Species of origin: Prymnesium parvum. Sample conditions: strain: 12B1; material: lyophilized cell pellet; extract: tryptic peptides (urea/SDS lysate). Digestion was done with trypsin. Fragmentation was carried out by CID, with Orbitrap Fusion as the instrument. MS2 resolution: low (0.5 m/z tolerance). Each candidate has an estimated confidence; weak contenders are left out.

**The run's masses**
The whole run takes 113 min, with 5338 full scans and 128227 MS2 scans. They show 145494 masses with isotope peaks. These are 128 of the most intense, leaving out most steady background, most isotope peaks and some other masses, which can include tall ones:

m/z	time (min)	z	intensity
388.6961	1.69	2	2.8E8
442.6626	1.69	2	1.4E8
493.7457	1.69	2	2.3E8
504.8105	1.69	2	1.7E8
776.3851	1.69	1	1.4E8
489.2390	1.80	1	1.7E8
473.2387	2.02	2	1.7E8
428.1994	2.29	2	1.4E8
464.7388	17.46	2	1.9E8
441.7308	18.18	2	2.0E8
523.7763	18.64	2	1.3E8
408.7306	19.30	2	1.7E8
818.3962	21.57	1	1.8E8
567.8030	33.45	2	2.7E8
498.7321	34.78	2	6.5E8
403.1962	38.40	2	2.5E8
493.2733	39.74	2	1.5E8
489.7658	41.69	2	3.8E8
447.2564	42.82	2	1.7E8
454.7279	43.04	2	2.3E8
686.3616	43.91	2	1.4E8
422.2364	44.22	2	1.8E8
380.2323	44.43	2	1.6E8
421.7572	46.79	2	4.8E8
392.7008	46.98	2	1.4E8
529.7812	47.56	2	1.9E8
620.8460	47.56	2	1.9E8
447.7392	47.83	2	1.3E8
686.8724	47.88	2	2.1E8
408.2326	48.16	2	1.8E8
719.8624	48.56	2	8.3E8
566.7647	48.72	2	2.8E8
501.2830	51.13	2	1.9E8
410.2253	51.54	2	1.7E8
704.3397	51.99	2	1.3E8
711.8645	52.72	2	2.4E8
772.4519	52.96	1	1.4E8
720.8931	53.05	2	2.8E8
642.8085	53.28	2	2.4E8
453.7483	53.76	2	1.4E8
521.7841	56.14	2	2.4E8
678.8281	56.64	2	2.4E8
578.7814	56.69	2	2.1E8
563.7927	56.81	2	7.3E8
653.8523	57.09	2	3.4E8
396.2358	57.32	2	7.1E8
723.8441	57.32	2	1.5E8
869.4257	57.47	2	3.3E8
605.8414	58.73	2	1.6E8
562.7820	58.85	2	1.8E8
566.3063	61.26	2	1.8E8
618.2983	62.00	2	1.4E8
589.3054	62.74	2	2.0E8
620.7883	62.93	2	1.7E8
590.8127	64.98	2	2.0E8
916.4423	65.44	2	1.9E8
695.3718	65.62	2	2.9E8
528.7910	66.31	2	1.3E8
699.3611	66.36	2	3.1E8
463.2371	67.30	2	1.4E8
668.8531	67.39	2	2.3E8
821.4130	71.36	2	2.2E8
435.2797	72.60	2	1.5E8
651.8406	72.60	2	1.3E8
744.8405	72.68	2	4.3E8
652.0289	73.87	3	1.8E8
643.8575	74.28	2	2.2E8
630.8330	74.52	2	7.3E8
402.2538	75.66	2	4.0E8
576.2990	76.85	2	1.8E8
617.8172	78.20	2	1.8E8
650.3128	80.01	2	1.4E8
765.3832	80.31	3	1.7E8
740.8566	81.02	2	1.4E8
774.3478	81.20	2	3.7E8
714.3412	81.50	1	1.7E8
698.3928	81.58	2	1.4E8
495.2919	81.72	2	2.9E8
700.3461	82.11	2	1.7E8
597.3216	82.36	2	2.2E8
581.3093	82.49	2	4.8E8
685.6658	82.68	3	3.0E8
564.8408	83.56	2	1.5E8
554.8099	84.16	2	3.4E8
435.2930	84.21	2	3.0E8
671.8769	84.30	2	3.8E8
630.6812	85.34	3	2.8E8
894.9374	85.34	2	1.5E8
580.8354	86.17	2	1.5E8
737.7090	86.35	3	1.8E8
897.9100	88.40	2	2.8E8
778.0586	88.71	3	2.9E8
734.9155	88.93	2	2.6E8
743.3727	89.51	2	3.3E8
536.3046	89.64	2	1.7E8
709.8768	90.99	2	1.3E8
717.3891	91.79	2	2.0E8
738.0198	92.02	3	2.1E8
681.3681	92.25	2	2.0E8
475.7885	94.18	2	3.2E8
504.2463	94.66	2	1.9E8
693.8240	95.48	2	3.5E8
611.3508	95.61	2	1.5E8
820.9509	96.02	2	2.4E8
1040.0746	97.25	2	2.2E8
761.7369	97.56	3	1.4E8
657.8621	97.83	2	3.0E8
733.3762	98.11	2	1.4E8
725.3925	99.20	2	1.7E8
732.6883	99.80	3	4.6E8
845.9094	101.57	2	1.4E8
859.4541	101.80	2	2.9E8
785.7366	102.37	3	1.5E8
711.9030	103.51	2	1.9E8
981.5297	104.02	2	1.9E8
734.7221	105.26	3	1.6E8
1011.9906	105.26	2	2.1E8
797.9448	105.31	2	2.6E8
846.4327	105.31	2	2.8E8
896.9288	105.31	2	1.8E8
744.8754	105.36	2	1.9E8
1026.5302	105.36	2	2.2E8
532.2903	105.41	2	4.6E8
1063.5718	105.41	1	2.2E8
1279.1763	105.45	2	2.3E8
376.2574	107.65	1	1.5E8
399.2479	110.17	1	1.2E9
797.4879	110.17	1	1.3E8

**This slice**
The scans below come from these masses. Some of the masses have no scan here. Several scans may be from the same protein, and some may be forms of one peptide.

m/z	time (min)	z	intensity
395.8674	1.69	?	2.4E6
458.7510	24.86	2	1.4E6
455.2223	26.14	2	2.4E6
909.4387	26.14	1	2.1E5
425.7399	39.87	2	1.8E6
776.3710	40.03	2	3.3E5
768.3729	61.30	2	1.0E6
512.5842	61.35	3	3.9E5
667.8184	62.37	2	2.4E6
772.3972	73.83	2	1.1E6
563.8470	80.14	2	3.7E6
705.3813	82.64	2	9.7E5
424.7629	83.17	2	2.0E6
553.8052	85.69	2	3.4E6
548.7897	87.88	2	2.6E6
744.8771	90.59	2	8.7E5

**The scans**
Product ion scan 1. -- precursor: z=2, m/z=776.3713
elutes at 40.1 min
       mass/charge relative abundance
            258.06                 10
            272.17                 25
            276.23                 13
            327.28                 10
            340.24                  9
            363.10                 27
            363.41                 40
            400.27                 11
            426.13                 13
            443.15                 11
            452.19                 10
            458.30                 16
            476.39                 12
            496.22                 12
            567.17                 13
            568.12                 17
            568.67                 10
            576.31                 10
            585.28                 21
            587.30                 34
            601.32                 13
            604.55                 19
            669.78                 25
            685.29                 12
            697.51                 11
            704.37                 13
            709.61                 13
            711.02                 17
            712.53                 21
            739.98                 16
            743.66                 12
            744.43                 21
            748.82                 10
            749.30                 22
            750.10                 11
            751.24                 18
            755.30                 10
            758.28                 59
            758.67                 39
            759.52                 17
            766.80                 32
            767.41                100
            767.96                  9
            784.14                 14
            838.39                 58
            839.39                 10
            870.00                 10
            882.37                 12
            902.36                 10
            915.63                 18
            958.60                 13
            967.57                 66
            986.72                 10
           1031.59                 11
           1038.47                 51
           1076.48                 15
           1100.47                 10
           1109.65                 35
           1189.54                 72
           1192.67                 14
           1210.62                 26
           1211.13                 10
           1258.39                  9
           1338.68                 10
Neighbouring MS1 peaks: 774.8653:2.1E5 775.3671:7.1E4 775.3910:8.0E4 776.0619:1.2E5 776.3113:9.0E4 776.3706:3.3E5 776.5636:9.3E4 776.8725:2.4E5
Candidates, best first: {"NVQTAAESM[Oxidation]QLSTR": "99%"}
Protein: MIR domain-containing protein (AB1Y20_000761, A0AB34K5R9)
Ions assigned: 258.06 y2-H2O | 276.23 y2 | 363.41 y3 | 426.13 b4-NH3 | 443.15 b4 | 458.30 y4-H2O | 476.39 y4 | 496.22 b5-H2O | 567.17 b6-H2O | 568.12 b6-NH3 | 585.28 b6 | 587.30 y5-NH3 | 604.55 y5 | 669.78 y12++ | 751.24 y6 | 767.41 precursor-H2O++ | 838.39 y7 | 839.39 y7 13C | 967.57 y8 | 1038.47 y9 | 1076.48 b10 | 1109.65 y10 | 1189.54 b11 | 1210.62 y11 | 1338.68 y12

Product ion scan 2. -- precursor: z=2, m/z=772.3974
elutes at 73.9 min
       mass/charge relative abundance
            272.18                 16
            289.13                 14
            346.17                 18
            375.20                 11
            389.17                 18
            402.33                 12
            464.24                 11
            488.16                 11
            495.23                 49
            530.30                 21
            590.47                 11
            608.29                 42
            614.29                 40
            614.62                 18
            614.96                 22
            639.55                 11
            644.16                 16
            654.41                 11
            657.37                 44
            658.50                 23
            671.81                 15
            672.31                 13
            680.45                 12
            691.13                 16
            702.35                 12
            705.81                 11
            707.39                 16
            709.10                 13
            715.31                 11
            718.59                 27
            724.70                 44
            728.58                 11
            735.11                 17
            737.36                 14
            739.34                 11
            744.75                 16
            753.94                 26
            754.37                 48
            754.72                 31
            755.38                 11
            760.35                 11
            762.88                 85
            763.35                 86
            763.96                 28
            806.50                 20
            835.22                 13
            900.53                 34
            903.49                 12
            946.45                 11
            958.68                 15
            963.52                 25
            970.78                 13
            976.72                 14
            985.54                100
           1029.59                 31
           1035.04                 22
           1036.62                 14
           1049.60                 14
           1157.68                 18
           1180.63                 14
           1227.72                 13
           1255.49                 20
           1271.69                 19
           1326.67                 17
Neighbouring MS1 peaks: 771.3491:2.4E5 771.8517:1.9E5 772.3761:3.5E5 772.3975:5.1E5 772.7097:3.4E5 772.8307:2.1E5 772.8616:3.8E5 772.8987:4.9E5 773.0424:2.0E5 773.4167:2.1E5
Candidates, best first: {"LDASQEELQQLAAK": "99%"}
Protein: MIR domain-containing protein (AB1Y20_000761, A0AB34K5R9)
Ions assigned: 272.18 a3 or y3-NH3 | 289.13 y3 | 402.33 y4 | 530.30 y5 | 644.16 b6 | 763.35 precursor-H2O++ | 900.53 y8 | 1029.59 y9 | 1157.68 y10 | 1255.49 b11 | 1326.67 b12

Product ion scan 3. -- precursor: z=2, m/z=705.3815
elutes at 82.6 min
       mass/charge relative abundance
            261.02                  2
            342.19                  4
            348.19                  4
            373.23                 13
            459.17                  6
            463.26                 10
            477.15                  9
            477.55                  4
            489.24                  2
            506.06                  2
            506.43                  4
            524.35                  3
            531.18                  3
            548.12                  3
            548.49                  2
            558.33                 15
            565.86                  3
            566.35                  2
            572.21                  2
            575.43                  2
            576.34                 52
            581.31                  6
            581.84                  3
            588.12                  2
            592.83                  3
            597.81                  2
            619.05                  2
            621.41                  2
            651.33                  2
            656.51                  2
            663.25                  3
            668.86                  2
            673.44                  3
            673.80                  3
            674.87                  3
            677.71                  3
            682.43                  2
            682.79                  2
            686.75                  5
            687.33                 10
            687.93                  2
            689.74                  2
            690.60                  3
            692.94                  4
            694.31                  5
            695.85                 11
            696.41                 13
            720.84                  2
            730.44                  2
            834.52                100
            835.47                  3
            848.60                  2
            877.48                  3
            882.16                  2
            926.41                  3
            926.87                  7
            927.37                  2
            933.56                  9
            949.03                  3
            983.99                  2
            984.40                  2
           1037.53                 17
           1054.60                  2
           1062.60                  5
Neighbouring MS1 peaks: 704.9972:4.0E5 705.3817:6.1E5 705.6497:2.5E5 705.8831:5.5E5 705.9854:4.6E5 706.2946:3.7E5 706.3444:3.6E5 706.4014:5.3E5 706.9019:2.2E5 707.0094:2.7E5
Candidates, best first: {"SFLEVPPPAVPEK": "99%"}
Protein: MIR domain-containing protein (AB1Y20_000761, A0AB34K5R9)
Ions assigned: 348.19 b3 | 373.23 y3 | 459.17 b4-H2O | 477.15 b4 | 558.33 b5-H2O | 576.34 b5 | 673.44 b6 | 696.41 precursor-H2O++ | 834.52 y8 | 835.47 y8 13C | 933.56 y9 | 1037.53 b10 | 1062.60 y10

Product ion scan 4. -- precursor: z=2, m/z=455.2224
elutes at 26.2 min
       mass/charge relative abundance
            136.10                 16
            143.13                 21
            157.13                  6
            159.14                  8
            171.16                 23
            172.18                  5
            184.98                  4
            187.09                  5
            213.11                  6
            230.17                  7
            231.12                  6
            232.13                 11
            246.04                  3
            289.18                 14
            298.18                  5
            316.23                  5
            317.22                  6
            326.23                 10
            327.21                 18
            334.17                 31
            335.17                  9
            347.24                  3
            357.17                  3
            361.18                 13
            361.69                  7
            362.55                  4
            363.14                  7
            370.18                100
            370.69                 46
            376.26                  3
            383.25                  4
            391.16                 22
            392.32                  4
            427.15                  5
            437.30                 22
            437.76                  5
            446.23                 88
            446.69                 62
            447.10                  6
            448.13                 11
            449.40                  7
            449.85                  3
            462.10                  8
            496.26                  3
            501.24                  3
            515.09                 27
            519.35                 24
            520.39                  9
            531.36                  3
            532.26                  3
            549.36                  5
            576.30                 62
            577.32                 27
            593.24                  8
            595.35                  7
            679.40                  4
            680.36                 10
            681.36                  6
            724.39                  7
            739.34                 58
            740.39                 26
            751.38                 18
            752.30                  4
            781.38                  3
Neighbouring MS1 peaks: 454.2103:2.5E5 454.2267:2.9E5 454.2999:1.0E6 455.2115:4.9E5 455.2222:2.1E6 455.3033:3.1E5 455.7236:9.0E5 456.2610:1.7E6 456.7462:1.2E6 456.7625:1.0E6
Candidates, best first: {"GLYGGTEGR": "99%"}
Protein: MIR domain-containing protein (AB1Y20_000761, A0AB34K5R9)
Ions assigned: 136.10 immonium Y | 143.13 a2 | 157.13 y1-H2O | 171.16 b2 | 232.13 y2 | 316.23 b3-H2O | 334.17 b3 | 361.18 y3 | 370.18 y7++ | 391.16 b4 | 392.32 b4 13C | 446.23 precursor-H2O++ | 448.13 b5 | 462.10 y4 | 501.24 y5-H2O | 519.35 y5 | 520.39 y5 13C | 549.36 b6 | 576.30 y6 | 577.32 y6 13C | 739.34 y7 | 740.39 y7 13C

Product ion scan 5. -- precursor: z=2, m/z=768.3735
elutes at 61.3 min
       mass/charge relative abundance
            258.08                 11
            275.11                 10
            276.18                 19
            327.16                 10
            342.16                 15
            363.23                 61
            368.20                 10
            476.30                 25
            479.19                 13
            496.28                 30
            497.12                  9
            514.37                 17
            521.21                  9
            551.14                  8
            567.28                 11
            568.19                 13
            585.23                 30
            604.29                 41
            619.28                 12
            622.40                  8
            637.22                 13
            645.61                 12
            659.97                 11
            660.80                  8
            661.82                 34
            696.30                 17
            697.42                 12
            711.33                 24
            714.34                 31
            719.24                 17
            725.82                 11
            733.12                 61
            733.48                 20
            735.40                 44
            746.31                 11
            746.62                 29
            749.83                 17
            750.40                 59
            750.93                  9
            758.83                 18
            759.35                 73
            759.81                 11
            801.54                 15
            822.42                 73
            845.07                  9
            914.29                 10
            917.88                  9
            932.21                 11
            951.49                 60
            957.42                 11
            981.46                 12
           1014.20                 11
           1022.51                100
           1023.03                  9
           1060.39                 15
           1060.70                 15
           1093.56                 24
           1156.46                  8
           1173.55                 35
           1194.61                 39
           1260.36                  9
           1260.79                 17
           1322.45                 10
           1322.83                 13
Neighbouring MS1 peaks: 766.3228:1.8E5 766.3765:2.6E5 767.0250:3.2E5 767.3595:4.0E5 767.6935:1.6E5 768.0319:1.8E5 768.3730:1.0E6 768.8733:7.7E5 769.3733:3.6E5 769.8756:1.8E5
Relative to scan 1, the neutral mass is about 16.00 Da lighter. Shared peaks include that scan's b6, y2, y3, y4 and y5. Moved by the same mass: scan 1's b10 to 1060.39, b11 to 1173.55, y6 to 735.40, y7 to 822.42, y8 to 951.49.
Candidates, best first: {"NVQTAAESMQLSTR": "99%"}
Protein: MIR domain-containing protein (AB1Y20_000761, A0AB34K5R9)
Ions assigned: 276.18 y2 | 342.16 b3 | 363.23 y3 | 476.30 y4 | 496.28 b5-H2O | 497.12 b5-H2O 13C | 514.37 b5 | 567.28 b6-H2O | 585.23 b6 | 604.29 y5 | 661.82 y12++ | 696.30 b7-H2O | 711.33 y13++ | 714.34 b7 | 735.40 y6 | 759.35 precursor-H2O++ | 822.42 y7 | 951.49 y8 | 1022.51 y9 | 1060.39 b10 | 1093.56 y10 | 1156.46 b11-NH3 | 1173.55 b11 | 1194.61 y11

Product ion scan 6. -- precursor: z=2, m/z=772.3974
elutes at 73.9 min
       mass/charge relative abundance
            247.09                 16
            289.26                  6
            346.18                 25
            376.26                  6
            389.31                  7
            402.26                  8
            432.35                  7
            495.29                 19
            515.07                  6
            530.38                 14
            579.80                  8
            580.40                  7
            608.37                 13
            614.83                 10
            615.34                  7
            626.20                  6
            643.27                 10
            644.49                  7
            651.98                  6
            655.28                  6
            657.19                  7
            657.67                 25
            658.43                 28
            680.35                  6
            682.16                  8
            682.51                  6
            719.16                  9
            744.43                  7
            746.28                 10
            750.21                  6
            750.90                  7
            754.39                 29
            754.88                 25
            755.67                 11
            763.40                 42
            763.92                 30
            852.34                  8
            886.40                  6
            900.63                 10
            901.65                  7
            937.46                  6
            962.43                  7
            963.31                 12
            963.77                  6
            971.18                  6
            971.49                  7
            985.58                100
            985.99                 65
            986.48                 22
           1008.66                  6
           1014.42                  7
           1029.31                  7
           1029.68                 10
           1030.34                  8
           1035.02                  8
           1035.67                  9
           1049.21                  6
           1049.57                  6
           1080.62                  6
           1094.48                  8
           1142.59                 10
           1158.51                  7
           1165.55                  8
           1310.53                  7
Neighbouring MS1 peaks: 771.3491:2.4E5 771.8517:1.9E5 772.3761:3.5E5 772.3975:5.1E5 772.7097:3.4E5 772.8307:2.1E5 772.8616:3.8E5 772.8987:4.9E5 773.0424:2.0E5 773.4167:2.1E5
The same precursor as scan 2 and at about the same time. The peaks in common include that scan's y3, y4, y5, y8 and y9.
Candidates, best first: {"LDASQEELQQLAAK": "99%"}
Protein: MIR domain-containing protein (AB1Y20_000761, A0AB34K5R9)
Ions assigned: 289.26 y3 | 402.26 y4 | 530.38 y5 | 658.43 y6 | 754.39 y7-NH3 | 763.40 precursor-H2O++ | 886.40 b8 | 900.63 y8 | 901.65 y8 13C | 1014.42 b9 | 1029.68 y9 | 1142.59 b10

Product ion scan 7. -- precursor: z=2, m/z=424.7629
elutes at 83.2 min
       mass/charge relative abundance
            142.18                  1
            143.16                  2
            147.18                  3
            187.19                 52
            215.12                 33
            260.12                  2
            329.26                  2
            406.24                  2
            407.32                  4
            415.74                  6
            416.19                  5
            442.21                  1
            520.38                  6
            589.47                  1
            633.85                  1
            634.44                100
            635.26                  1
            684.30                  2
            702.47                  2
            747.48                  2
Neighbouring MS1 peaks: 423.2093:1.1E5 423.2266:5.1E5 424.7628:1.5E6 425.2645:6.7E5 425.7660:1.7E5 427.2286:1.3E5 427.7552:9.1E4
Candidates, best first: {"TLNLFLK": "99%"}
Protein: MIR domain-containing protein (AB1Y20_000761, A0AB34K5R9)
Ions assigned: 147.18 y1 | 187.19 a2 | 215.12 b2 | 329.26 b3 | 407.32 y3 | 415.74 precursor-H2O++ | 520.38 y4 | 589.47 b5 | 634.44 y5 | 635.26 y5 13C | 702.47 b6

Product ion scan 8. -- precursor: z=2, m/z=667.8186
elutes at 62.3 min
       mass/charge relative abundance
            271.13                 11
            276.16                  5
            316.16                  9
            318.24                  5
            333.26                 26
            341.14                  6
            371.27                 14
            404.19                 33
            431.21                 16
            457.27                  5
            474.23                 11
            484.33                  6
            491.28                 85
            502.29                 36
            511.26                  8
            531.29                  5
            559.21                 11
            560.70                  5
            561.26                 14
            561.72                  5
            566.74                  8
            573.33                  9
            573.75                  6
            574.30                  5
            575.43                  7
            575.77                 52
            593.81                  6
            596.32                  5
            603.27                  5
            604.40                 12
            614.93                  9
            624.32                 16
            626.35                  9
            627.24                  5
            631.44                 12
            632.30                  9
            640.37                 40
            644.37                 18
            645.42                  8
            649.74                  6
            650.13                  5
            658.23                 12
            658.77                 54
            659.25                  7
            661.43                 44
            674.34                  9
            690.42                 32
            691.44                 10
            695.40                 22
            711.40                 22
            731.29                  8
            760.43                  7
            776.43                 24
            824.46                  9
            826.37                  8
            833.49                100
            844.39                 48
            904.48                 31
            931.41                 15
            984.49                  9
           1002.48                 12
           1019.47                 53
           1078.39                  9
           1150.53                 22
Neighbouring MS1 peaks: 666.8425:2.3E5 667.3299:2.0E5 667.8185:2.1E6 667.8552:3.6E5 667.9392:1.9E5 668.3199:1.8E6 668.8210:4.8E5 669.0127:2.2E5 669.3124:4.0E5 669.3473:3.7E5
Candidates, best first: {"ALMDAGDGLSAGTR": "99%"}
Protein: MIR domain-containing protein (AB1Y20_000761, A0AB34K5R9)
Ions assigned: 276.16 y2 | 316.16 b3 | 333.26 y3 | 404.19 y4 | 431.21 b4 | 474.23 a5 or y5-NH3 | 484.33 b5-H2O | 491.28 y5 | 502.29 b5 | 531.29 a6 | 559.21 b6 | 566.74 y12-H2O++ | 575.77 y12++ | 604.40 y6 | 644.37 y7-NH3 | 645.42 y7-NH3 13C | 658.77 precursor-H2O++ | 661.43 y7 | 674.34 b7 | 731.29 b8 | 776.43 y8 | 826.37 b9-H2O | 833.49 y9 | 844.39 b9 | 904.48 y10 | 931.41 b10 | 984.49 b11-H2O | 1002.48 b11 | 1019.47 y11 | 1150.53 y12

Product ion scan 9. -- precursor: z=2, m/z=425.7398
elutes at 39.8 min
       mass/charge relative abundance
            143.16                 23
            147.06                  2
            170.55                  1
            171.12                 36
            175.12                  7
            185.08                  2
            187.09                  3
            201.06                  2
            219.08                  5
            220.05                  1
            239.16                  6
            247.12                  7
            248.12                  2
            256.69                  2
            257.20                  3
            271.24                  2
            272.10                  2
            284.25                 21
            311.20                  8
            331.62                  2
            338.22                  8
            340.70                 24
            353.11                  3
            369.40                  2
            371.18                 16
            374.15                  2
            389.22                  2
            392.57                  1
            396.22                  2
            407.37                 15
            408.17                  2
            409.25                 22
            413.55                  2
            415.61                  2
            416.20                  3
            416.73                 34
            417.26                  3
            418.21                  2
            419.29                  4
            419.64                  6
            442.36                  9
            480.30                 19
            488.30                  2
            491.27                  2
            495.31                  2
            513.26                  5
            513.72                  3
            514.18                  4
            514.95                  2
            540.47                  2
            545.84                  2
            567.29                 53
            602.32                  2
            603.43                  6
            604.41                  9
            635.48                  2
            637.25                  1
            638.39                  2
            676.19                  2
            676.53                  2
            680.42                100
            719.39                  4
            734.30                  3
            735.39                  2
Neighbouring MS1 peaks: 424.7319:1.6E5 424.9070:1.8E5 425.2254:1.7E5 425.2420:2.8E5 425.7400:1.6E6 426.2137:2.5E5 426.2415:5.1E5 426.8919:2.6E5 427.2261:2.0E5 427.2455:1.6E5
Candidates, best first: {"AVLSAAYR": "99%"}
Protein: MIR domain-containing protein (AB1Y20_000761, A0AB34K5R9)
Ions assigned: 143.16 a2 | 171.12 b2 | 175.12 y1 | 284.25 b3 | 338.22 y2 | 340.70 y6++ | 371.18 b4 | 409.25 y3 | 416.73 precursor-H2O++ | 442.36 b5 | 480.30 y4 | 513.26 b6 | 567.29 y5 | 680.42 y6

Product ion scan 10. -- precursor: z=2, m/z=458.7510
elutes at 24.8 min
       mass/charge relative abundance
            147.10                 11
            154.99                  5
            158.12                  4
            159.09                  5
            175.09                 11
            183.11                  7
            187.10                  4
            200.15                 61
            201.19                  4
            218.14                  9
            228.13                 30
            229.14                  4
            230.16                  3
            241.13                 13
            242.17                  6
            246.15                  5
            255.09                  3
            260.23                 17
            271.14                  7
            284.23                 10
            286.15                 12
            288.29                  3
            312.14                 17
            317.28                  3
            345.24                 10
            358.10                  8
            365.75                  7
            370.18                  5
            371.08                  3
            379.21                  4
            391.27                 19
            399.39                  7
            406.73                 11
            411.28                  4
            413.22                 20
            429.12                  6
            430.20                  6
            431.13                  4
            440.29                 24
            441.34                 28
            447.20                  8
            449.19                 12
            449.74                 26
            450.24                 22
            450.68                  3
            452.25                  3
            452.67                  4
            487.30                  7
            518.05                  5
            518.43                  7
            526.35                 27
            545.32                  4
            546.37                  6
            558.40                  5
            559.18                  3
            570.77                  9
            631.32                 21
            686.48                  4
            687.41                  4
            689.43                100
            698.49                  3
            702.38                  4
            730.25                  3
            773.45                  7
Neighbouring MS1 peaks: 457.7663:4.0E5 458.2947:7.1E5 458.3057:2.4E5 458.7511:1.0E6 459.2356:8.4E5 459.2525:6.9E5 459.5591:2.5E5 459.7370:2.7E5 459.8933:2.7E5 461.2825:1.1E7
Candidates, best first: {"NIYLTHR": "98%"}
Protein: MIR domain-containing protein (AB1Y20_000761, A0AB34K5R9)
Ions assigned: 158.12 y1-NH3 | 175.09 y1 | 200.15 a2 | 228.13 b2 | 312.14 y2 | 345.24 y5++ | 391.27 b3 | 413.22 y3 | 449.74 precursor-H2O++ | 487.30 b4-NH3 | 526.35 y4 | 689.43 y5

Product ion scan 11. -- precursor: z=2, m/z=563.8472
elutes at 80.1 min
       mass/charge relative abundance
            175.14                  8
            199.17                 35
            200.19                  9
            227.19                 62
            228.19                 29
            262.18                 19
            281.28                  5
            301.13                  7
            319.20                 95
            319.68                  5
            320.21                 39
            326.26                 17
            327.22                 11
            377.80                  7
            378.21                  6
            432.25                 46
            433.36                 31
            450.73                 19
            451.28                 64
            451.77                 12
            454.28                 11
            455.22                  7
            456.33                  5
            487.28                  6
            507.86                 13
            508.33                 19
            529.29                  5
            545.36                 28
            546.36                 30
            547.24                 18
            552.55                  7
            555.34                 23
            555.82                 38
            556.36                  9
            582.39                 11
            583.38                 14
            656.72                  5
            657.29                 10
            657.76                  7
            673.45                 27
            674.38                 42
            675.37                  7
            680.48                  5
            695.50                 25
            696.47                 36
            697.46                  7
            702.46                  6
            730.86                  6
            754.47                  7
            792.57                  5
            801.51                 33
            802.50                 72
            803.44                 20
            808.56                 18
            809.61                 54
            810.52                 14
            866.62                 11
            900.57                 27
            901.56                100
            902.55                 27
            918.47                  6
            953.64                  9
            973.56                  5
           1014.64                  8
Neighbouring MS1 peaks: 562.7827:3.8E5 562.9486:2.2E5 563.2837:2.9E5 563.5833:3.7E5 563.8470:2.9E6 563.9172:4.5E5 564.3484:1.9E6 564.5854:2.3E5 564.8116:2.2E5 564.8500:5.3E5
Candidates, best first: {"ILVQQIIGSR": "99%"}
Protein: MIR domain-containing protein (AB1Y20_000761, A0AB34K5R9)
Ions assigned: 175.14 y1 | 199.17 a2 | 227.19 b2 | 262.18 y2 | 301.13 y3-H2O | 319.20 y3 | 326.26 b3 | 432.25 y4 | 450.73 y8++ | 454.28 b4 | 545.36 y5 | 555.82 precursor-NH3++ | 582.39 b5 | 673.45 y6 | 695.50 b6 | 801.51 y7 | 808.56 b7 | 900.57 y8

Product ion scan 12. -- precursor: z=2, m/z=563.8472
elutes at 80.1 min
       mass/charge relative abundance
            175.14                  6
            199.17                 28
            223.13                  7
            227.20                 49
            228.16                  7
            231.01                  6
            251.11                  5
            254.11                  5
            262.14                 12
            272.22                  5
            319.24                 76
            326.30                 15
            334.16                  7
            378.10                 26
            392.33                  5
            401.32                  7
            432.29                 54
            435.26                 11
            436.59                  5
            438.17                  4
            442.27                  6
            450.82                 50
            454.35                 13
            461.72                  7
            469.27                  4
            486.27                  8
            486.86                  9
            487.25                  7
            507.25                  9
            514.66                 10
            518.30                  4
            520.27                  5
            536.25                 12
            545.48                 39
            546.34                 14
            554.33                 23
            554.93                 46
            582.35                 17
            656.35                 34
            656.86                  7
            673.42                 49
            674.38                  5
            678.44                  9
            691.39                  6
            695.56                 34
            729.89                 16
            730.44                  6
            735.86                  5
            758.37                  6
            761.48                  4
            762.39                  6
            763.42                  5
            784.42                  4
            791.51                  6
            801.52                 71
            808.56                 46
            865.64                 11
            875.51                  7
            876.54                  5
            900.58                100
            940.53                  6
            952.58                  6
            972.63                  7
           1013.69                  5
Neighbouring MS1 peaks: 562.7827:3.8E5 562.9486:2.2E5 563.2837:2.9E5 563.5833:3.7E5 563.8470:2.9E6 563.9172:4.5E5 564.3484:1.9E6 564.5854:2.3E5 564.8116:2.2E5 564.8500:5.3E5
Same precursor as scan 11 and at about the same time. Shared peaks include scan 11's y2, y3, y4, y5, y6, y7, y8 and y8++.
Candidates, best first: {"ILVQQIIGSR": "99%"}
Protein: MIR domain-containing protein (AB1Y20_000761, A0AB34K5R9)
Ions assigned: 175.14 y1 | 199.17 a2 | 227.20 b2 | 262.14 y2 | 319.24 y3 | 326.30 b3 | 401.32 y7++ | 432.29 y4 | 450.82 y8++ | 454.35 b4 | 507.25 y9++ | 545.48 y5 | 546.34 y5 13C | 554.93 precursor-H2O++ | 582.35 b5 | 673.42 y6 | 674.38 y6 13C | 678.44 b6-NH3 | 695.56 b6 | 784.42 y7-NH3 | 791.51 b7-NH3 | 801.52 y7 | 808.56 b7 | 865.64 b8 | 900.58 y8 | 952.58 b9 | 1013.69 y9

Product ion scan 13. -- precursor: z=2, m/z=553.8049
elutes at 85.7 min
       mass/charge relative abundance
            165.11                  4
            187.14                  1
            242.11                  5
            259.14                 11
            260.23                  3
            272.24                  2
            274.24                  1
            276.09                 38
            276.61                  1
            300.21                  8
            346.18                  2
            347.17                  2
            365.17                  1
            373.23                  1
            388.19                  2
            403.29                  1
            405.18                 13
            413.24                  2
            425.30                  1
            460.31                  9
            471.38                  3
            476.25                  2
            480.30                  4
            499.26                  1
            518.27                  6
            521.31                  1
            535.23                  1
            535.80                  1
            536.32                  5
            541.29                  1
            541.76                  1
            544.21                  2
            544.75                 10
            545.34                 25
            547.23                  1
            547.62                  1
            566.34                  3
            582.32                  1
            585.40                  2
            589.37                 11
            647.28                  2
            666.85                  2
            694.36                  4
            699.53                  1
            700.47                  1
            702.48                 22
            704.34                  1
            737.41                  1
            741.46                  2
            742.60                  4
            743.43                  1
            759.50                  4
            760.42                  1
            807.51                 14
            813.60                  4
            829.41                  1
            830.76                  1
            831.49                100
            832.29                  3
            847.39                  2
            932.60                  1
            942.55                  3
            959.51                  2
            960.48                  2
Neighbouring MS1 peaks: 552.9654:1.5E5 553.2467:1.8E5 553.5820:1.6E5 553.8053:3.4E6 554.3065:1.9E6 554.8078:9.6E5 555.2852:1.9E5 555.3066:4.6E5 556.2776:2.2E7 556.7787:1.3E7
Candidates, best first: {"FQELESILK": "98%"}
Protein: MIR domain-containing protein (AB1Y20_000761, A0AB34K5R9)
Ions assigned: 242.11 y2-H2O | 259.14 b2-NH3 | 260.23 y2 | 276.09 b2 | 388.19 b3-NH3 | 405.18 b3 | 460.31 y4 | 471.38 y8-H2O++ | 480.30 y8++ | 518.27 b4 | 544.75 precursor-H2O++ | 589.37 y5 | 647.28 b5 | 702.48 y6 | 813.60 y7-H2O | 831.49 y7 | 960.48 b8

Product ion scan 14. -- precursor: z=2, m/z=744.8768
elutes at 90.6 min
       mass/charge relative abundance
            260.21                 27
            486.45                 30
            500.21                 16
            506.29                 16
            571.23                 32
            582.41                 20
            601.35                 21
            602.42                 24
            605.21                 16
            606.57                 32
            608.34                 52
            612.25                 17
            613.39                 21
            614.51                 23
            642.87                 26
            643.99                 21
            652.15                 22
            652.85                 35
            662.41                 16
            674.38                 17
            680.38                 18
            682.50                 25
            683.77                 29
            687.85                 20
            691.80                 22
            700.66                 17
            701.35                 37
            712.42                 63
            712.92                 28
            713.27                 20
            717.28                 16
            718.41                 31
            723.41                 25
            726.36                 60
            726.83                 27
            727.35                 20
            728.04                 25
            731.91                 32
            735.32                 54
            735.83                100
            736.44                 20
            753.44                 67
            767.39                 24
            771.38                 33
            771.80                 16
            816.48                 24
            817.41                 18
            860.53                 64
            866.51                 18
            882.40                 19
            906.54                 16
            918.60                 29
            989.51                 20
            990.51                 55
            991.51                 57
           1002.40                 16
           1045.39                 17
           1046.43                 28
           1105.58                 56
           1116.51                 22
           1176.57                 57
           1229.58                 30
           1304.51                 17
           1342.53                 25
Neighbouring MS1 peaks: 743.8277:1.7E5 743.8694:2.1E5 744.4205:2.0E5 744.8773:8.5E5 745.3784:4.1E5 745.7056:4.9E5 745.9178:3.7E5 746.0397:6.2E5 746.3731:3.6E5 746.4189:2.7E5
Candidates, best first: {"SPQANMDMQLLLK": "99%"}
Protein: MIR domain-containing protein (AB1Y20_000761, A0AB34K5R9)
Ions assigned: 260.21 y2 | 486.45 y4 | 612.25 b6-NH3 | 614.51 y5 | 652.85 y11++ | 701.35 y12++ | 726.36 b7-H2O | 735.83 precursor-H2O++ | 860.53 y7 | 991.51 y8 | 1105.58 y9 | 1116.51 b10 | 1176.57 y10 | 1229.58 b11 | 1342.53 b12

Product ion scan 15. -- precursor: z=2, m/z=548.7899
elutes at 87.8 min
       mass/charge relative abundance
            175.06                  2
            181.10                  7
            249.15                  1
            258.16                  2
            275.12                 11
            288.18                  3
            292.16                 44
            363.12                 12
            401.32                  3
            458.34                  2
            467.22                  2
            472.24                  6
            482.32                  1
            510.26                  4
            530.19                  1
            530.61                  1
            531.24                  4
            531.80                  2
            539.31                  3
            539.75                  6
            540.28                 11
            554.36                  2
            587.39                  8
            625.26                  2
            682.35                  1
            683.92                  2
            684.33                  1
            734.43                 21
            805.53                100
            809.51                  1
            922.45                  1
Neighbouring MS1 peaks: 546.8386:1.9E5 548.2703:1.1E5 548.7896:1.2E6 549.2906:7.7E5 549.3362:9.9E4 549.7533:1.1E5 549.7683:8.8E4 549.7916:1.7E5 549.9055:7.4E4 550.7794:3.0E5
Candidates, best first: {"YQAFDALLR": "99%"}
Protein: MIR domain-containing protein (AB1Y20_000761, A0AB34K5R9)
Ions assigned: 275.12 b2-NH3 | 288.18 y2 | 292.16 b2 | 363.12 b3 | 401.32 y3 | 458.34 y8-H2O++ | 467.22 y8++ | 472.24 y4 | 510.26 b4 | 539.75 precursor-H2O++ | 587.39 y5 | 625.26 b5 | 734.43 y6 | 805.53 y7 | 922.45 b8

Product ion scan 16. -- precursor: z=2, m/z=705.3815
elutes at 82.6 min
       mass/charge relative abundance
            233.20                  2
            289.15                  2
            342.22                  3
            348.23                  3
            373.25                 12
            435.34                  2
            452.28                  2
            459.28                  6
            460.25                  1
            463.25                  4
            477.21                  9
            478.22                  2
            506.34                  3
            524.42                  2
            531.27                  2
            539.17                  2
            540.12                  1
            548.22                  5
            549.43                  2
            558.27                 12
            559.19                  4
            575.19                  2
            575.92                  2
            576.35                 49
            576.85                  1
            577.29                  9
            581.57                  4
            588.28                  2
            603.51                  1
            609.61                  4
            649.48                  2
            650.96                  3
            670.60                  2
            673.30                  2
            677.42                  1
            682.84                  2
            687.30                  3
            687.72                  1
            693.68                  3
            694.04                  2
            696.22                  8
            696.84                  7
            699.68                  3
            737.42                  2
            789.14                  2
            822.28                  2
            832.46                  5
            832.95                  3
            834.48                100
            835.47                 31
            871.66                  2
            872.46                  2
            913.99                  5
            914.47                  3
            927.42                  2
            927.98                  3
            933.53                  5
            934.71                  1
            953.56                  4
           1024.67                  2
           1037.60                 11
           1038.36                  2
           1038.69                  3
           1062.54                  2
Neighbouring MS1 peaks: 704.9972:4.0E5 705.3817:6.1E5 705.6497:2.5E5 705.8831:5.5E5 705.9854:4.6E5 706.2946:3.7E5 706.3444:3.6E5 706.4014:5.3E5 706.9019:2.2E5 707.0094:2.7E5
Same precursor as scan 3 and at about the same time. Recurring here: that scan's b3, b4, b5, b10, y3, y8, y9 and y10.
Candidates, best first: {"SFLEVPPPAVPEK": "99%"}
Protein: MIR domain-containing protein (AB1Y20_000761, A0AB34K5R9)
Ions assigned: 348.23 b3 | 373.25 y3 | 459.28 b4-H2O | 460.25 b4-H2O 13C | 477.21 b4 | 478.22 b4 13C | 558.27 b5-H2O | 559.19 b5-H2O 13C | 576.35 b5 | 696.22 precursor-H2O++ | 834.48 y8 | 835.47 y8 13C | 933.53 y9 | 934.71 y9 13C | 1037.60 b10 | 1062.54 y10

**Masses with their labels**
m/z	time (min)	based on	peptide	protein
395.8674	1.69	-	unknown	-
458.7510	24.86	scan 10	NIYLTHR	MIR domain-containing protein (A0AB34K5R9)
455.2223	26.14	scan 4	GLYGGTEGR	MIR domain-containing protein (A0AB34K5R9)
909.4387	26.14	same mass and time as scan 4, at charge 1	GLYGGTEGR	MIR domain-containing protein (A0AB34K5R9)
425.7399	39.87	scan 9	AVLSAAYR	MIR domain-containing protein (A0AB34K5R9)
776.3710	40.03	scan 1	NVQTAAESM[Oxidation]QLSTR	MIR domain-containing protein (A0AB34K5R9)
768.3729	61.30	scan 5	NVQTAAESMQLSTR	MIR domain-containing protein (A0AB34K5R9)
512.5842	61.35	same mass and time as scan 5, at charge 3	NVQTAAESMQLSTR	MIR domain-containing protein (A0AB34K5R9)
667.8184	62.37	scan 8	ALMDAGDGLSAGTR	MIR domain-containing protein (A0AB34K5R9)
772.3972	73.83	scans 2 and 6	LDASQEELQQLAAK	MIR domain-containing protein (A0AB34K5R9)
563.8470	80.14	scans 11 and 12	ILVQQIIGSR	MIR domain-containing protein (A0AB34K5R9)
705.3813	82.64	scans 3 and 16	SFLEVPPPAVPEK	MIR domain-containing protein (A0AB34K5R9)
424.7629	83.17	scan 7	TLNLFLK	MIR domain-containing protein (A0AB34K5R9)
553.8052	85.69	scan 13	FQELESILK	MIR domain-containing protein (A0AB34K5R9)
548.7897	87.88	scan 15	YQAFDALLR	MIR domain-containing protein (A0AB34K5R9)
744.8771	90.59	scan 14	SPQANMDMQLLLK	MIR domain-containing protein (A0AB34K5R9)

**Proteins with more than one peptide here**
- Scans 1, 2, 3, 4, 5, 6, 7, 8, 9, 10, 11, 12, 13, 14, 15 and 16: 12 peptides of MIR domain-containing protein (AB1Y20_000761, A0AB34K5R9). These scans cover residues 738-751, 957-979, 1051-1059, 1133-1148, 1224-1236, 1265-1272, 1532-1538, 1590-1602, 1688-1697 and 1841-1854 of its 2629 residues.